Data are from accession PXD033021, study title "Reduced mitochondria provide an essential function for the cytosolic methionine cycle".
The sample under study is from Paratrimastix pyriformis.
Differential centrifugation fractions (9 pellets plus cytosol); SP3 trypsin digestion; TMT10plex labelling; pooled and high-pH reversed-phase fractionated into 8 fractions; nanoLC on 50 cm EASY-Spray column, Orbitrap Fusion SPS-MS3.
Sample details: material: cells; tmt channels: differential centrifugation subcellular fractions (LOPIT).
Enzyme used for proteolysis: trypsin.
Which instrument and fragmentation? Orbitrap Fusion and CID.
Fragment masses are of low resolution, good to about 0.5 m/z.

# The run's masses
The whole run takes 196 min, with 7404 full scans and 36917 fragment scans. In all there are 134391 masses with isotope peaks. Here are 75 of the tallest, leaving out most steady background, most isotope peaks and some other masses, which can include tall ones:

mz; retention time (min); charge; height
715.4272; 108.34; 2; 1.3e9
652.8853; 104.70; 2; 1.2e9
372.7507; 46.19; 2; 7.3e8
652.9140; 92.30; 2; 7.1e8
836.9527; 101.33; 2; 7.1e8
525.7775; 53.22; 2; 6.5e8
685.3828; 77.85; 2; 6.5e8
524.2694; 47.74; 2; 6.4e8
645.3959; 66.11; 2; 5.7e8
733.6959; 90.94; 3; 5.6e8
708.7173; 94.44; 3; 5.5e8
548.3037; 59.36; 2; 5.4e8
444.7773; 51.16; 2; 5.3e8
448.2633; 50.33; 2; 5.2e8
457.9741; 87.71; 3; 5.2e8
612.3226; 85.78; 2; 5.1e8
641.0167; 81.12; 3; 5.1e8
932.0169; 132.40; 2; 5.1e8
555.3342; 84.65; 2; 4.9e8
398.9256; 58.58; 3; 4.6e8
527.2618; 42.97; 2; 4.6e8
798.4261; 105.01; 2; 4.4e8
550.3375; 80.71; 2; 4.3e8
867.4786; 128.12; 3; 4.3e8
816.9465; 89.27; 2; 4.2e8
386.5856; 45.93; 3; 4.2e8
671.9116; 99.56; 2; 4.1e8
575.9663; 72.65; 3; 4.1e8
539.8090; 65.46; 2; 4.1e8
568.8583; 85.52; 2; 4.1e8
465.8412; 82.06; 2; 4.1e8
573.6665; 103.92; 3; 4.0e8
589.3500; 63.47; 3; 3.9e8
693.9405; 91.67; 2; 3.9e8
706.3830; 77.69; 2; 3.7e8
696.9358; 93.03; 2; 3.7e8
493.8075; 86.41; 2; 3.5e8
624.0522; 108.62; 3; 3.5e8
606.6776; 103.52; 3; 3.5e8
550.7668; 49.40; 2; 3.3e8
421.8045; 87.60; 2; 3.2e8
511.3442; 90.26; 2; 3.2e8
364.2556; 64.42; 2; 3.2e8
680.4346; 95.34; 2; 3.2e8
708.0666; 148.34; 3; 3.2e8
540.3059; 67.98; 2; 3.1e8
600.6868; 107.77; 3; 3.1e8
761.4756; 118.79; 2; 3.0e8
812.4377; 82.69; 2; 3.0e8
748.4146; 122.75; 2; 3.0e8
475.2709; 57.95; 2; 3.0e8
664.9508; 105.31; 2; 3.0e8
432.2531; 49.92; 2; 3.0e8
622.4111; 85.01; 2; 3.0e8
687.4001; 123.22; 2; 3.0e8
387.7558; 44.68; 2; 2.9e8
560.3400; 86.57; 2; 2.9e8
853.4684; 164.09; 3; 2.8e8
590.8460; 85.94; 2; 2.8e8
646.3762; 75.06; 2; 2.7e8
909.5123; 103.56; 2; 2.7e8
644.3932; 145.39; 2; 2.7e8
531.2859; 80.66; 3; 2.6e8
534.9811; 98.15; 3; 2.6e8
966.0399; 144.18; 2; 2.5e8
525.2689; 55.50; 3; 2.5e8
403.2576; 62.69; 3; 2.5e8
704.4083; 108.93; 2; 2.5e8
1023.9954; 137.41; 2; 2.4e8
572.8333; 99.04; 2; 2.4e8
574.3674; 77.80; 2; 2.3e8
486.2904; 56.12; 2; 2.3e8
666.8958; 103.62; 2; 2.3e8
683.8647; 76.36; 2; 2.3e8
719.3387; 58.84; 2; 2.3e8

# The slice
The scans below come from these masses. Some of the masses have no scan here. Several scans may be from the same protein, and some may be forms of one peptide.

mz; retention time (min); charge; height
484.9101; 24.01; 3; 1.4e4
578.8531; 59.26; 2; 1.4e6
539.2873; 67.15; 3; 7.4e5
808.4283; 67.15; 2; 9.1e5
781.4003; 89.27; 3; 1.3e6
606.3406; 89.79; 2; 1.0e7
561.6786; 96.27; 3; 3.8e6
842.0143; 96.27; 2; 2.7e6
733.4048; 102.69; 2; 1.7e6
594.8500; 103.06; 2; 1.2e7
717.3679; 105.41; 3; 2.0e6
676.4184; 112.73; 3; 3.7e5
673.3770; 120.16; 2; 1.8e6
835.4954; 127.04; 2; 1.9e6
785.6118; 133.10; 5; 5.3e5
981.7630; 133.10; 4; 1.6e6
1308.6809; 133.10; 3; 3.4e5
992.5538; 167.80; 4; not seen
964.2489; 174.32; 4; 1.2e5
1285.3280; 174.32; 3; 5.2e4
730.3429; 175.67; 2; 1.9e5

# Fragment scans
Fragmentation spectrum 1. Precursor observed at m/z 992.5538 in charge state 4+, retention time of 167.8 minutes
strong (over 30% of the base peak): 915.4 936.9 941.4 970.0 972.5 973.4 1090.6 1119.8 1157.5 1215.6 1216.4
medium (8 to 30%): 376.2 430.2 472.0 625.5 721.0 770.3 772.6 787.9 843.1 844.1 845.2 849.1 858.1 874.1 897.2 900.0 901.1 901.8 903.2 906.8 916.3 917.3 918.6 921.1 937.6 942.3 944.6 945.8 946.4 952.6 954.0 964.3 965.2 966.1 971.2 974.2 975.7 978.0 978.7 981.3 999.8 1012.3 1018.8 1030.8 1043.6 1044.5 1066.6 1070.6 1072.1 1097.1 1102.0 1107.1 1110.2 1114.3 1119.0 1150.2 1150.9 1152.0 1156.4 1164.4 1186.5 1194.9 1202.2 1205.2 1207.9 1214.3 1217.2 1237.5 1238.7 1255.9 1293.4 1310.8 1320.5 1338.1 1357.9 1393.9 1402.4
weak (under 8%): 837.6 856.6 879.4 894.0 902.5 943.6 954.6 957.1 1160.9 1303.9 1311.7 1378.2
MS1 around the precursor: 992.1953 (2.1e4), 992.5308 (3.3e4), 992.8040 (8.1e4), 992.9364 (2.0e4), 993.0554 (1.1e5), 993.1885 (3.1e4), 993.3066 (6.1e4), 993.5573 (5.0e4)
Interpretation: [+229.1629]-QAERPAPPSANLLILATPDIMPILTAAGPTNVDLTR
Assignment confidence: fairly confident
Other candidates: n/a
Source protein: DNA2/NAM7 helicase helicase domain-containing protein (PAPYR_4794, A0ABQ8UPK2)
Peak assignments: {"915.4": "y8", "972.5": "y9", "1043.6": "y10", "1215.6": "y12", "787.9": "b13²⁺", "901.1": "b15²⁺", "936.9": "b16²⁺", "954.6": "y9-H2O", "916.3": "y8+i", "1044.5": "y10+i", "1216.4": "y12+i"}

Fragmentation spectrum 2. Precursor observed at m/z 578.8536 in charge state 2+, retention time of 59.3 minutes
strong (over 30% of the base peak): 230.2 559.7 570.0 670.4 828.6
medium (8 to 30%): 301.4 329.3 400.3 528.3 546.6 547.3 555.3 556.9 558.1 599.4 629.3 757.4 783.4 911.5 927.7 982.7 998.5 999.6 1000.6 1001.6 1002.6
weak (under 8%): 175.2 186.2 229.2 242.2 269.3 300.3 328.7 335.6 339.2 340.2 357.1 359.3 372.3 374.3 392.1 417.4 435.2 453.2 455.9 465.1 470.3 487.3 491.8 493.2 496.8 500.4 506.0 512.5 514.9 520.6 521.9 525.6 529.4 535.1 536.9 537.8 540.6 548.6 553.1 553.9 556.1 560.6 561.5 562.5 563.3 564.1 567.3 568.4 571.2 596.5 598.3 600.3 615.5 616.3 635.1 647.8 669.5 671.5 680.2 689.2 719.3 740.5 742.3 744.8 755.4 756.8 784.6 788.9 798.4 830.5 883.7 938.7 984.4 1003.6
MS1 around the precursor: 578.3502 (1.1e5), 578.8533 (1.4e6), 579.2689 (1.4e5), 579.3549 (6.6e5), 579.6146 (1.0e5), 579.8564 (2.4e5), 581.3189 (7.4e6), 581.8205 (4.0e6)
Interpretation: [+229.1629]-VAQAALQAR
Assignment confidence: confident
Other candidates: n/a
Source protein: SAC3/GANP family (PAPYR_1080, A0ABQ8UV67)
Peak assignments: {"175.2": "y1", "374.3": "y3", "487.3": "y4", "629.3": "y6", "757.4": "y7", "828.6": "y8", "329.3": "b1", "400.3": "b2", "528.3": "b3", "599.4": "b4", "670.4": "b5", "783.4": "b6", "911.5": "b7", "982.7": "b8", "229.2": "y2-NH3", "301.4": "a1", "372.3": "a2", "500.4": "a3", "570.0": "parent-H2O²⁺", "529.4": "b3+i", "600.3": "b4+i", "671.5": "b5+i"}

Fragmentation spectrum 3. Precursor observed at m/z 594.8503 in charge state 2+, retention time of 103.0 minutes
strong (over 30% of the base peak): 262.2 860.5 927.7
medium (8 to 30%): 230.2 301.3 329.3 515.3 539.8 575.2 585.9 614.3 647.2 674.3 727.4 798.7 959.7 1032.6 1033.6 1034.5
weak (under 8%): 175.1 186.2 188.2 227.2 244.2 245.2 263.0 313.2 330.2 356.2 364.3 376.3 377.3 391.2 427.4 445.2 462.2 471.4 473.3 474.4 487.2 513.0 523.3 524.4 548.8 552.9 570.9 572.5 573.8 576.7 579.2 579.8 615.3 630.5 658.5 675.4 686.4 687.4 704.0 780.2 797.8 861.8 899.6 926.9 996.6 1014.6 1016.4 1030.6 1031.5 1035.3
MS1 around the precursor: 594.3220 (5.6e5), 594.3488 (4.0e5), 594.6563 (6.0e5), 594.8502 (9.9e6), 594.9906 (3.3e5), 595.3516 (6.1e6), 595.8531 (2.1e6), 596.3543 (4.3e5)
Interpretation: [+229.1629]-VWVLAESR
Assignment confidence: confident
Other candidates: n/a
Source protein: isoleucine--tRNA ligase (PAPYR_809, A0ABQ8UWE3)
Peak assignments: {"175.1": "y1", "262.2": "y2", "462.2": "y4", "575.2": "y5", "674.3": "y6", "860.5": "y7", "329.3": "b1", "515.3": "b2", "614.3": "b3", "727.4": "b4", "798.7": "b5", "927.7": "b6", "1014.6": "b7", "244.2": "y2-H2O", "245.2": "y2-NH3", "301.3": "a1", "899.6": "a6", "585.9": "parent-H2O²⁺", "615.3": "b3+i", "675.4": "y6+i"}

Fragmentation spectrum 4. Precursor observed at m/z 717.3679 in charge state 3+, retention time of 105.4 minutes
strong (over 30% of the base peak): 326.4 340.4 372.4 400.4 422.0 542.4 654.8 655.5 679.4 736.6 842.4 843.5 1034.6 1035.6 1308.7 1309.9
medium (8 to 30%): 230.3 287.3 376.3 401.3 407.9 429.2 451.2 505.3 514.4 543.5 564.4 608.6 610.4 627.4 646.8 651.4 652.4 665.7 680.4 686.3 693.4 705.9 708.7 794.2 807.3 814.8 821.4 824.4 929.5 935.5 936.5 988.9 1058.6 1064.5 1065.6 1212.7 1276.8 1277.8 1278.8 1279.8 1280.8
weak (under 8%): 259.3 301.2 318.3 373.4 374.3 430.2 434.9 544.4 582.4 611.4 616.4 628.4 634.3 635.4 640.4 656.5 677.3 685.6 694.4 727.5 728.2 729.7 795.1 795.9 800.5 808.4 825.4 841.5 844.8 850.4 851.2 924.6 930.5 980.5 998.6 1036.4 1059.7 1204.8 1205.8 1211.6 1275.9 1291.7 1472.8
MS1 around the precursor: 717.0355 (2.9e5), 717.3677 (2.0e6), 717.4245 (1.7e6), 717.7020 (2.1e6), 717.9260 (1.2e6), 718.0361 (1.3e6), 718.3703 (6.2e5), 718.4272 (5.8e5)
Interpretation: [+229.1629]-AQLHYPFENQELFER
Assignment confidence: confident
Other candidates: n/a
Source protein: isoleucine--tRNA ligase (PAPYR_809, A0ABQ8UWE3)
Peak assignments: {"451.2": "y3", "564.4": "y4", "693.4": "y5", "821.4": "y6", "935.5": "y7", "1064.5": "y8", "1211.6": "y9", "1308.7": "y10", "654.8": "y10²⁺", "736.6": "y11²⁺", "301.2": "b1", "429.2": "b2", "542.4": "b3", "679.4": "b4", "340.4": "b4²⁺", "842.4": "b5", "422.0": "b5²⁺", "608.6": "b8²⁺", "665.7": "b9²⁺", "794.2": "b11²⁺", "850.4": "b12²⁺", "988.9": "b14²⁺", "824.4": "b5-H2O", "841.5": "b12-H2O²⁺", "514.4": "a3", "651.4": "a4", "430.2": "b2+i", "543.5": "b3+i", "680.4": "b4+i", "843.5": "b5+i", "936.5": "y7+i"}

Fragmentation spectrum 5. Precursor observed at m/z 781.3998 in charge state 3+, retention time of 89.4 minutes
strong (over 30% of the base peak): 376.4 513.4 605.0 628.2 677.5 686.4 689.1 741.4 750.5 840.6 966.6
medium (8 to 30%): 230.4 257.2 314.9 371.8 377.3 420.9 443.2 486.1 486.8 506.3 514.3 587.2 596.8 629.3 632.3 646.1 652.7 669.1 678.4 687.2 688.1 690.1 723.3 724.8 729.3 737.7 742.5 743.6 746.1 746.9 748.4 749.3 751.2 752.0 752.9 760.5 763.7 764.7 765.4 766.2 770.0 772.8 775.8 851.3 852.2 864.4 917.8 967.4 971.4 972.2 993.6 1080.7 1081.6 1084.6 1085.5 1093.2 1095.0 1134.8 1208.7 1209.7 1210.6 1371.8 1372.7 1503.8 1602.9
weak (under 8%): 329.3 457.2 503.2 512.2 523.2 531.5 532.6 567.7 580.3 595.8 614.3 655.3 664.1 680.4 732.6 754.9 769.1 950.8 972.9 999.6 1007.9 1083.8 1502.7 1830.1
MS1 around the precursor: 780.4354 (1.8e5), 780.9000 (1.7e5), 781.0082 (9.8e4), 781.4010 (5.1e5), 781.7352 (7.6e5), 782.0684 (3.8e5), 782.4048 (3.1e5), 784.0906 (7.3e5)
Interpretation: [+229.1629]-VNSGTYN[+0.9840]NQYMVIDHK[+229.1629]
Assignment confidence: fairly confident
Other candidates: n/a
Source protein: Phospholipase B-like (PAPYR_2975, A0ABQ8UNI6)
Peak assignments: {"376.4": "y1", "513.4": "y2", "257.2": "y2²⁺", "628.2": "y3", "314.9": "y3²⁺", "741.4": "y4", "840.6": "y5", "420.9": "y5²⁺", "971.4": "y6", "1134.8": "y7", "632.3": "y8²⁺", "689.1": "y9²⁺", "950.8": "y14²⁺", "1007.9": "y15²⁺", "329.3": "b1", "443.2": "b2", "587.2": "b4", "851.3": "b6", "966.6": "b7", "1080.7": "b8", "1208.7": "b9", "605.0": "b9²⁺", "1371.8": "b10", "686.4": "b10²⁺", "1502.7": "b11", "1830.1": "b14", "512.2": "b3-H2O", "595.8": "b9-H2O²⁺", "677.5": "b10-H2O²⁺", "775.8": "parent-H2O³⁺", "377.3": "y1+i", "514.3": "y2+i", "629.3": "y3+i", "742.5": "y4+i", "852.2": "b6+i", "967.4": "b7+i", "1081.6": "b8+i", "1209.7": "b9+i", "1372.7": "b10+i"}

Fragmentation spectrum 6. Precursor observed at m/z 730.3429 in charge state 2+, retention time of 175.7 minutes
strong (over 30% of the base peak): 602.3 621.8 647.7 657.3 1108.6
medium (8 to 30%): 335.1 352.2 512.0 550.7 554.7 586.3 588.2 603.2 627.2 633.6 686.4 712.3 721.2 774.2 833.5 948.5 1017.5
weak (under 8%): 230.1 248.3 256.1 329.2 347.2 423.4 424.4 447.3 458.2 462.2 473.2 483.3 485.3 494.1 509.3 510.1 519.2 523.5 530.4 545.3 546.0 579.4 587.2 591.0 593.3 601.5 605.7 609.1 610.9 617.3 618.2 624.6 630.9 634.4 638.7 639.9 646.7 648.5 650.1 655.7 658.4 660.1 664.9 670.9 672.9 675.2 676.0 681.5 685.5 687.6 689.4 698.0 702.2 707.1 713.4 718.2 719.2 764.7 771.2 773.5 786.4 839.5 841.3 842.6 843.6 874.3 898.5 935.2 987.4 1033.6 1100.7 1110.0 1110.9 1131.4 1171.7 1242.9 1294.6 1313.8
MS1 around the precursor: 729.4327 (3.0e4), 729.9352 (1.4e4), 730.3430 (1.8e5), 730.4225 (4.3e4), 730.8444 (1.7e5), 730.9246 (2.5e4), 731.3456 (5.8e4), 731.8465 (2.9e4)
Interpretation: [+229.1629]-VEEVFDC[+57.0215]WF
Assignment confidence: confident
Other candidates: n/a
Source protein: isoleucine--tRNA ligase (PAPYR_809, A0ABQ8UWE3)
Peak assignments: {"352.2": "y2", "512.0": "y3", "627.2": "y4", "774.2": "y5", "329.2": "b1", "458.2": "b2", "686.4": "b4", "833.5": "b5", "948.5": "b6", "1108.6": "b7", "1294.6": "b8", "335.1": "y2-NH3", "494.1": "y3-H2O", "721.2": "parent-H2O²⁺", "687.6": "b4+i"}

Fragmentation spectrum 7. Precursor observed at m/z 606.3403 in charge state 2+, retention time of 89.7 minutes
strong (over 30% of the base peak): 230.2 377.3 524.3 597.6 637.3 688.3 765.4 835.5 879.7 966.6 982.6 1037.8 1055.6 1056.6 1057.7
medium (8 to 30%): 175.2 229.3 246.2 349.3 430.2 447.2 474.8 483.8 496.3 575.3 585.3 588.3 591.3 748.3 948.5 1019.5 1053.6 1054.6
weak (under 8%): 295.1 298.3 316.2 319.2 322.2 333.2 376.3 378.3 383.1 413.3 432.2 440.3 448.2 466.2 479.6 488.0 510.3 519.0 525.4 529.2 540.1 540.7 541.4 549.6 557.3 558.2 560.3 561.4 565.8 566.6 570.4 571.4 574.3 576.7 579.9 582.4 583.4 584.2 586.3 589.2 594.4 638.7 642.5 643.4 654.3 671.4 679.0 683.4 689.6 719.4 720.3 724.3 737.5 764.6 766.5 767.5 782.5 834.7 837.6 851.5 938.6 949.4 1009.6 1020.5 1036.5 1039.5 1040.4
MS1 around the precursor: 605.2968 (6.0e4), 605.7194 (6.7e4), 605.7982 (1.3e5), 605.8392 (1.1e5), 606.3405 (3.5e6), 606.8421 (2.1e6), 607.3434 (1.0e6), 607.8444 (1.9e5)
Interpretation: [+229.1629]-FFLQNSAR
Assignment confidence: confident
Other candidates: n/a
Source protein: isoleucine--tRNA ligase (PAPYR_809, A0ABQ8UWE3)
Peak assignments: {"175.2": "y1", "246.2": "y2", "333.2": "y3", "447.2": "y4", "575.3": "y5", "688.3": "y6", "835.5": "y7", "377.3": "b1", "524.3": "b2", "637.3": "b3", "765.4": "b4", "879.7": "b5", "966.6": "b6", "229.3": "y2-NH3", "316.2": "y3-NH3", "430.2": "y4-NH3", "557.3": "y5-H2O", "948.5": "b6-H2O", "1019.5": "b7-H2O", "349.3": "a1", "496.3": "a2", "851.5": "a5", "938.6": "a6", "597.6": "parent-H2O²⁺", "378.3": "b1+i", "448.2": "y4+i", "525.4": "b2+i", "766.5": "b4+i", "949.4": "b6-H2O+i"}

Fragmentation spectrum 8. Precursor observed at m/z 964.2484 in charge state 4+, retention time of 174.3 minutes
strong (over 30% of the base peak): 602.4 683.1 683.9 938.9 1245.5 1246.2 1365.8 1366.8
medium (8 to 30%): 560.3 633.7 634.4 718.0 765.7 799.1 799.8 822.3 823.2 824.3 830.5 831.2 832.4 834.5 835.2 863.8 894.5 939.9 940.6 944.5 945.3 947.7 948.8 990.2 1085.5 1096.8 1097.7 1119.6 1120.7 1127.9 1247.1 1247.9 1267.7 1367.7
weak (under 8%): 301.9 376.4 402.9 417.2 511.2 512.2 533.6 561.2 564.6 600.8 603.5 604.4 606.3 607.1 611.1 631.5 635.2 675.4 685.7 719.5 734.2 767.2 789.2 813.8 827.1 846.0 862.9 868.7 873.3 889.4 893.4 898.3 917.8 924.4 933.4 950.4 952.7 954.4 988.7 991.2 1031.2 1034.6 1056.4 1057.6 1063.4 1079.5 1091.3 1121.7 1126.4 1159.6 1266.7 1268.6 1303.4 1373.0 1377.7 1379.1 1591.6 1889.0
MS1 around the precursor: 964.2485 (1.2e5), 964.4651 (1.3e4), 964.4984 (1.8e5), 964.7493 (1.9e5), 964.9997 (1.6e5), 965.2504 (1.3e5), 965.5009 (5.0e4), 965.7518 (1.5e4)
Interpretation: [+229.1629]-TQM[+15.9949]LIDDGFVPSINVPSIYEVYAYAGYPEK[+229.1629]
Assignment confidence: confident
Other candidates: n/a
Source protein: Phospholipase B-like (PAPYR_2975, A0ABQ8UNI6)
Peak assignments: {"376.4": "y1", "602.4": "y3", "301.9": "y3²⁺", "765.7": "y4", "822.3": "y5", "893.4": "y6", "990.2": "y15²⁺", "1096.8": "y17²⁺", "1245.5": "y20²⁺", "606.3": "b3", "719.5": "b4", "947.7": "b6", "1119.6": "b8", "560.3": "b8²⁺", "1266.7": "b9", "1365.8": "b10", "938.9": "b15²⁺", "603.5": "y3+i", "823.2": "y5+i", "1120.7": "b8+i"}

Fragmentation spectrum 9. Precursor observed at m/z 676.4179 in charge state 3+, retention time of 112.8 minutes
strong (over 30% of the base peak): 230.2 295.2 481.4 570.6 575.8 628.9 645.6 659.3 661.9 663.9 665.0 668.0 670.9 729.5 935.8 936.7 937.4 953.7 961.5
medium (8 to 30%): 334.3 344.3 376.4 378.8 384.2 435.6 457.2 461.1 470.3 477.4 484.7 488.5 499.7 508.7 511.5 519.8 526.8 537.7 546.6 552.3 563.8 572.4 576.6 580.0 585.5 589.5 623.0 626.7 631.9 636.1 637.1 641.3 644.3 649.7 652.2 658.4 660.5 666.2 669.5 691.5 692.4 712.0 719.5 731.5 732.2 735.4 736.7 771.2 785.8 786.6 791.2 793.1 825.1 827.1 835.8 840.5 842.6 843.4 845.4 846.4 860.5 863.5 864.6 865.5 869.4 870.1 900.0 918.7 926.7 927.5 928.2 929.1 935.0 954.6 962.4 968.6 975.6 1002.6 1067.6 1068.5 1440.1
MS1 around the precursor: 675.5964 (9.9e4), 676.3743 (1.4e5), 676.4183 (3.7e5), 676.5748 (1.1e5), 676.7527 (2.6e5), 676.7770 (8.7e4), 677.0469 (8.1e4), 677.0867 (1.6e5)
Interpretation: [+229.1629]-NLIVNGLVLASDGRK[+229.1629]
Assignment confidence: confident
Other candidates: n/a
Source protein: isoleucine--tRNA ligase (PAPYR_809, A0ABQ8UWE3)
Peak assignments: {"376.4": "y1", "589.5": "y3", "295.2": "y3²⁺", "975.6": "y7", "488.5": "y7²⁺", "623.0": "y10²⁺", "729.5": "y12²⁺", "842.6": "y14²⁺", "344.3": "b1", "457.2": "b2", "570.6": "b3", "669.5": "b4", "840.5": "b6", "953.7": "b7", "477.4": "b7²⁺", "572.4": "y3-NH3", "670.9": "parent-H2O³⁺", "954.6": "b7+i"}

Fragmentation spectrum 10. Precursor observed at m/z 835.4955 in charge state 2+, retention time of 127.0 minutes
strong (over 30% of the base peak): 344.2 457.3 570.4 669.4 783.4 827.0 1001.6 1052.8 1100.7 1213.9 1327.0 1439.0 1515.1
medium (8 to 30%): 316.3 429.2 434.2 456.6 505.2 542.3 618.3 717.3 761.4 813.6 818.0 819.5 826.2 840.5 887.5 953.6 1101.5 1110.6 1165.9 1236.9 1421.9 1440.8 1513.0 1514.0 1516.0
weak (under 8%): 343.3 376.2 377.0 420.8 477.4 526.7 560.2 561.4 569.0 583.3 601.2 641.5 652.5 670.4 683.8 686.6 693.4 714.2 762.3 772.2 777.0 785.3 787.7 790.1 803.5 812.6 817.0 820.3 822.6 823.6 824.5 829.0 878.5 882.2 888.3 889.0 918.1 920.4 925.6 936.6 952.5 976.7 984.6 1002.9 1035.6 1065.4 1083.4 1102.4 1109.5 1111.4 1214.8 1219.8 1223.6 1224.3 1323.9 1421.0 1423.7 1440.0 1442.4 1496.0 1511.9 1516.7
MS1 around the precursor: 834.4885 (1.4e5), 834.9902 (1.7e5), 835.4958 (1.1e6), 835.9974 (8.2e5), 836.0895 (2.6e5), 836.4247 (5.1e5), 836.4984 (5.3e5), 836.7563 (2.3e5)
Compared with scan 9, the neutral mass is about 357.26 Da lighter. The peaks in common include that scan's b1, b2, b3, b4, b6 and b7. Shifted by that mass: scan 9's y7 to 618.3 (y6 here).
Interpretation: [+229.1629]-NLIVNGLVLASDGR
Assignment confidence: confident
Other candidates: n/a
Source protein: isoleucine--tRNA ligase (PAPYR_809, A0ABQ8UWE3)
Peak assignments: {"434.2": "y4", "505.2": "y5", "618.3": "y6", "717.3": "y7", "887.5": "y9", "1001.6": "y10", "1100.7": "y11", "1213.9": "y12", "1327.0": "y13", "344.2": "b1", "457.3": "b2", "570.4": "b3", "669.4": "b4", "783.4": "b5", "840.5": "b6", "953.6": "b7", "1052.8": "b8", "1165.9": "b9", "1236.9": "b10", "1323.9": "b11", "1439.0": "b12", "1496.0": "b13", "601.2": "y6-NH3", "813.6": "y8-NH3", "984.6": "y10-NH3", "652.5": "b4-NH3", "822.6": "b6-H2O", "936.6": "b7-NH3", "1035.6": "b8-NH3", "1219.8": "b10-NH3", "1421.0": "b12-H2O", "1421.9": "b12-NH3", "316.3": "a1", "429.2": "a2", "542.3": "a3", "641.5": "a4", "827.0": "parent-H2O²⁺", "670.4": "b4+i", "888.3": "y9+i", "1101.5": "y11+i", "1214.8": "y12+i", "1440.0": "b12+i"}

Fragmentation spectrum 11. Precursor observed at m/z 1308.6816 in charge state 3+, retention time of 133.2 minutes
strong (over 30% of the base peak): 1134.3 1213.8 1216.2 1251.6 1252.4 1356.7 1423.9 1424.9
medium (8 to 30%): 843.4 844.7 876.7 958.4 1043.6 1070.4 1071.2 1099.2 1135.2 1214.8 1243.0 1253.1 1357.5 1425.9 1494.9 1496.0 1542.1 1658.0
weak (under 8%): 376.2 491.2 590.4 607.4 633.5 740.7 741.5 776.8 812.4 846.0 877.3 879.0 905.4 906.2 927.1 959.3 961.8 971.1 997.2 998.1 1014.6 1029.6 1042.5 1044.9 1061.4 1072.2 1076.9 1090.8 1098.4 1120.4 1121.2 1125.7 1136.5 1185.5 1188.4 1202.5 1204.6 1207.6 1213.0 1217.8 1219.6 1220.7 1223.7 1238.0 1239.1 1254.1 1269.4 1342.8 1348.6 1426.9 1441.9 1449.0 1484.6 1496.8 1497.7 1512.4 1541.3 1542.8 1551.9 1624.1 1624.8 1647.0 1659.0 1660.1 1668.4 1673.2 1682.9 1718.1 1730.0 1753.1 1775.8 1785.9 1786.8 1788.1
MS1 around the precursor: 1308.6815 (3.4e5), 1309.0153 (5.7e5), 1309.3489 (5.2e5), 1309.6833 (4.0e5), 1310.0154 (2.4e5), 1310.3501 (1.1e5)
Interpretation: [+229.1629]-QTMPAFHPELVAAETSAQGAYAPIPSADPIAADK[+229.1629]
Assignment confidence: confident
Other candidates: n/a
Source protein: Phospholipase B-like (PAPYR_2975, A0ABQ8UNI6)
Peak assignments: {"376.2": "y1", "633.5": "y4", "843.4": "y6", "1213.8": "y10", "607.4": "y10²⁺", "1423.9": "y12", "1494.9": "y13", "1658.0": "y14", "590.4": "b3", "1042.5": "b7", "1551.9": "b12", "876.7": "b14²⁺", "927.1": "b15²⁺", "1070.4": "b18²⁺", "1134.3": "b20²⁺", "1251.6": "b22²⁺", "1541.3": "b28²⁺", "1243.0": "b22-NH3²⁺", "1014.6": "a7", "1214.8": "y10+i", "1424.9": "y12+i", "1496.0": "y13+i"}

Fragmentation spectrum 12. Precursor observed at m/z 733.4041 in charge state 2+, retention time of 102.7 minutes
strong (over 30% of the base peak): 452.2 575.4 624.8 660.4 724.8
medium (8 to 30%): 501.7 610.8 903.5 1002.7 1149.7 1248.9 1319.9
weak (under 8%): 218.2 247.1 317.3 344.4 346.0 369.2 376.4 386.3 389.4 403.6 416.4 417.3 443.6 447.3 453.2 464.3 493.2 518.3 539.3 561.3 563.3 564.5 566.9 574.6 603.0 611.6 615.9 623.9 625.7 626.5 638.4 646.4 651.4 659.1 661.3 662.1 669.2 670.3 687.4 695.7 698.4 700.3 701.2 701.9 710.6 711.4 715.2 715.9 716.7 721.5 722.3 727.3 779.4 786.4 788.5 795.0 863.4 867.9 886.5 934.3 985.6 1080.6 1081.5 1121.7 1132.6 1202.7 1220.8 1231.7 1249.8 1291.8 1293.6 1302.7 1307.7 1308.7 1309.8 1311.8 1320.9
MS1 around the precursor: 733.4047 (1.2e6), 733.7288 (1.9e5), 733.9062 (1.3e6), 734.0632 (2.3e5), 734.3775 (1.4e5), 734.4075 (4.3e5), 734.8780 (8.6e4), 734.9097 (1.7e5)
Interpretation: [+229.1629]-RPGFTDVFVAQ
Assignment confidence: confident
Other candidates: n/a
Source protein: Phospholipase B-like (PAPYR_2975, A0ABQ8UNI6)
Peak assignments: {"218.2": "y2", "563.3": "y5", "1080.6": "y10", "386.3": "b1", "903.5": "b6", "452.2": "b6²⁺", "1002.7": "b7", "501.7": "b7²⁺", "1149.7": "b8", "575.4": "b8²⁺", "1248.9": "b9", "624.8": "b9²⁺", "1319.9": "b10", "447.3": "y4-NH3", "886.5": "b6-NH3", "1220.8": "a9", "660.4": "b10²⁺ or y6-H2O", "724.8": "parent-H2O²⁺", "1081.5": "y10+i", "1249.8": "b9+i", "1320.9": "b10+i"}

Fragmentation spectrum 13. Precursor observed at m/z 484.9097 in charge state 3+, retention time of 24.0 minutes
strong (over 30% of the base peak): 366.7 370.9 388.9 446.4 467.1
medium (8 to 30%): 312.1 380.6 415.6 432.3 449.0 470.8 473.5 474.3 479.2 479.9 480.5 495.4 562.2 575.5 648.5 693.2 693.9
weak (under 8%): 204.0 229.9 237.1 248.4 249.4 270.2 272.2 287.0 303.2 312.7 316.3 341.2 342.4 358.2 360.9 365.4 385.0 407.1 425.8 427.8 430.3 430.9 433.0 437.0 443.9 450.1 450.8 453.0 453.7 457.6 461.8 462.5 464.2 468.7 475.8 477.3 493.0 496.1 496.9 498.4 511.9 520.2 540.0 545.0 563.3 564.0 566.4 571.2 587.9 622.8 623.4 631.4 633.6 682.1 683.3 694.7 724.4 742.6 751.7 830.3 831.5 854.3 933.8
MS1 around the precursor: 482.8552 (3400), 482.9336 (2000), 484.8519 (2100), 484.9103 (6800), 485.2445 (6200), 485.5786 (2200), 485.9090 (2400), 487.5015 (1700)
Interpretation: unidentified

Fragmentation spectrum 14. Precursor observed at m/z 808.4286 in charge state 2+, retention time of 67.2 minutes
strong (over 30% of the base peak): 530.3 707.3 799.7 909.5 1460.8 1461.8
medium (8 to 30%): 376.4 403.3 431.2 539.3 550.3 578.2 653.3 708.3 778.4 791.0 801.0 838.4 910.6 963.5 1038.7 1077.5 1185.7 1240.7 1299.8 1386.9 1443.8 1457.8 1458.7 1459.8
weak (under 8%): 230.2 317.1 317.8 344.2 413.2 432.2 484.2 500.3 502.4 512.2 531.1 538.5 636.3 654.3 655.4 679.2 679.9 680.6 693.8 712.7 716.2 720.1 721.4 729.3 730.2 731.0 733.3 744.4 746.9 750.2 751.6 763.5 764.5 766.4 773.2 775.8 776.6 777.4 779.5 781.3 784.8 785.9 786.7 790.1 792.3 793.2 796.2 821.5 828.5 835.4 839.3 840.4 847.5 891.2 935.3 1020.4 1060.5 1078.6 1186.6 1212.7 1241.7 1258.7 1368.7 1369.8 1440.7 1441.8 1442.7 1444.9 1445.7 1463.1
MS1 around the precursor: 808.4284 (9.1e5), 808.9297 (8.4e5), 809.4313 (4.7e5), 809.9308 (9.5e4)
Interpretation: [+229.1629]-SNFEAGQNYK[+229.1629]
Assignment confidence: confident
Other candidates: n/a
Source protein: isoleucine--tRNA ligase (PAPYR_809, A0ABQ8UWE3)
Peak assignments: {"376.4": "y1", "539.3": "y2", "653.3": "y3", "781.3": "y4", "838.4": "y5", "909.5": "y6", "1038.7": "y7", "1185.7": "y8", "1299.8": "y9", "317.1": "b1", "431.2": "b2", "578.2": "b3", "707.3": "b4", "778.4": "b5", "835.4": "b6", "963.5": "b7", "1077.5": "b8", "1240.7": "b9", "636.3": "y3-NH3", "764.5": "y4-NH3", "821.5": "y5-NH3", "413.2": "b2-H2O", "1060.5": "b8-NH3", "403.3": "a2", "550.3": "a3", "799.7": "parent-H2O²⁺", "432.2": "b2+i", "654.3": "y3+i", "708.3": "b4+i", "779.5": "b5+i", "839.3": "y5+i", "910.6": "y6+i", "1078.6": "b8+i", "1186.6": "y8+i", "1241.7": "b9+i"}

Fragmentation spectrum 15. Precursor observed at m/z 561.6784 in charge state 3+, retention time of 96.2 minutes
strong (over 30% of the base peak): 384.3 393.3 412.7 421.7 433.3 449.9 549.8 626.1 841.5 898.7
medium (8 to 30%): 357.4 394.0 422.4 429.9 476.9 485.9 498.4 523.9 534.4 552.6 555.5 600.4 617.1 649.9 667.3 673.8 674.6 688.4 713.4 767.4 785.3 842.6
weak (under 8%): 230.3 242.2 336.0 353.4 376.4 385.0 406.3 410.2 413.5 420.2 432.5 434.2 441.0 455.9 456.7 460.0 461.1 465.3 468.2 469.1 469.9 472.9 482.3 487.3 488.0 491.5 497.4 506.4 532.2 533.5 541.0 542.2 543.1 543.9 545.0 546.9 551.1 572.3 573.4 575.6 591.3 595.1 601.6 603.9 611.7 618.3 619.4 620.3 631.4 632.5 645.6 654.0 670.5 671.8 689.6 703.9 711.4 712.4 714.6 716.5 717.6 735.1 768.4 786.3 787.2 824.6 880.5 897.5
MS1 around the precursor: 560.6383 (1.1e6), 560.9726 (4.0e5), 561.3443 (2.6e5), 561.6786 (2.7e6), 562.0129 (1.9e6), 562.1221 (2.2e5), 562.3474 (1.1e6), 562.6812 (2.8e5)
Interpretation: [+229.1629]-GVTLIQGPPGTGK[+229.1629]
Assignment confidence: confident
Other candidates: n/a
Source protein: DNA2/NAM7 helicase helicase domain-containing protein (PAPYR_4794, A0ABQ8UPK2)
Peak assignments: {"376.4": "y1", "433.3": "y2", "534.4": "y3", "591.3": "y4", "688.4": "y5", "785.3": "y6", "393.3": "y6²⁺", "421.7": "y7²⁺", "485.9": "y8²⁺", "649.9": "y11²⁺", "487.3": "b3", "600.4": "b4", "713.4": "b5", "357.4": "b5²⁺", "841.5": "b6", "449.9": "b7²⁺", "498.4": "b8²⁺", "626.1": "b11²⁺", "573.4": "y4-H2O", "476.9": "y8-H2O²⁺", "617.1": "b11-H2O²⁺", "434.2": "y2+i", "601.6": "b4+i", "689.6": "y5+i", "714.6": "b5+i", "786.3": "y6+i"}

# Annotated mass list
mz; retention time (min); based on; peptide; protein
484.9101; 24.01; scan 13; not assigned; -
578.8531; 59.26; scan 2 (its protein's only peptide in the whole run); [+229.1629]-VAQAALQAR; SAC3/GANP family (A0ABQ8UV67) (rests on one peptide)
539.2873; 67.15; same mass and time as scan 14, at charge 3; [+229.1629]-SNFEAGQNYK[+229.1629]; isoleucine--tRNA ligase (A0ABQ8UWE3)
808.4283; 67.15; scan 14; [+229.1629]-SNFEAGQNYK[+229.1629]; isoleucine--tRNA ligase (A0ABQ8UWE3)
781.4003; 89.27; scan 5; [+229.1629]-VNSGTYN[+0.9840]NQYMVIDHK[+229.1629]; Phospholipase B-like (A0ABQ8UNI6)
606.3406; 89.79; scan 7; [+229.1629]-FFLQNSAR; isoleucine--tRNA ligase (A0ABQ8UWE3)
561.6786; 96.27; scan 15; [+229.1629]-GVTLIQGPPGTGK[+229.1629]; DNA2/NAM7 helicase helicase domain-containing protein (A0ABQ8UPK2)
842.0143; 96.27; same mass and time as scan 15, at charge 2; [+229.1629]-GVTLIQGPPGTGK[+229.1629]; DNA2/NAM7 helicase helicase domain-containing protein (A0ABQ8UPK2)
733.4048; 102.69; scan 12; [+229.1629]-RPGFTDVFVAQ; Phospholipase B-like (A0ABQ8UNI6)
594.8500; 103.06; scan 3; [+229.1629]-VWVLAESR; isoleucine--tRNA ligase (A0ABQ8UWE3)
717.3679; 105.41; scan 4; [+229.1629]-AQLHYPFENQELFER; isoleucine--tRNA ligase (A0ABQ8UWE3)
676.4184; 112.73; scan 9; [+229.1629]-NLIVNGLVLASDGRK[+229.1629]; isoleucine--tRNA ligase (A0ABQ8UWE3)
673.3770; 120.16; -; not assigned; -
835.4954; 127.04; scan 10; [+229.1629]-NLIVNGLVLASDGR; isoleucine--tRNA ligase (A0ABQ8UWE3)
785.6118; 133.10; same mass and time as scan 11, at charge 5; [+229.1629]-QTMPAFHPELVAAETSAQGAYAPIPSADPIAADK[+229.1629]; Phospholipase B-like (A0ABQ8UNI6)
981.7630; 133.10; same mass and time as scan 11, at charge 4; [+229.1629]-QTMPAFHPELVAAETSAQGAYAPIPSADPIAADK[+229.1629]; Phospholipase B-like (A0ABQ8UNI6)
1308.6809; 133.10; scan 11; [+229.1629]-QTMPAFHPELVAAETSAQGAYAPIPSADPIAADK[+229.1629]; Phospholipase B-like (A0ABQ8UNI6)
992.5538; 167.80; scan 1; [+229.1629]-QAERPAPPSANLLILATPDIMPILTAAGPTNVDLTR; DNA2/NAM7 helicase helicase domain-containing protein (A0ABQ8UPK2)
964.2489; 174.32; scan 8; [+229.1629]-TQM[+15.9949]LIDDGFVPSINVPSIYEVYAYAGYPEK[+229.1629]; Phospholipase B-like (A0ABQ8UNI6)
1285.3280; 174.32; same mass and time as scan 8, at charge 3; [+229.1629]-TQM[+15.9949]LIDDGFVPSINVPSIYEVYAYAGYPEK[+229.1629]; Phospholipase B-like (A0ABQ8UNI6)
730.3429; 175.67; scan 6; [+229.1629]-VEEVFDC[+57.0215]WF; isoleucine--tRNA ligase (A0ABQ8UWE3)

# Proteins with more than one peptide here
- Scans 1 and 15: 2 peptides of DNA2/NAM7 helicase helicase domain-containing protein (PAPYR_4794, A0ABQ8UPK2). These scans cover residues 262-297 and 369-381 of its 426 residues.
- Scans 3, 4, 6, 7, 9, 10 and 14: 7 peptides of isoleucine--tRNA ligase (PAPYR_809, A0ABQ8UWE3). These scans cover residues 193-202, 258-265, 522-530, 538-552, 588-602 and 664-671 of its 1092 residues.
- Scans 5, 8, 11 and 12: 4 peptides of Phospholipase B-like (PAPYR_2975, A0ABQ8UNI6). These scans cover residues 224-234, 336-351, 380-409 and 586-619 of its 619 residues.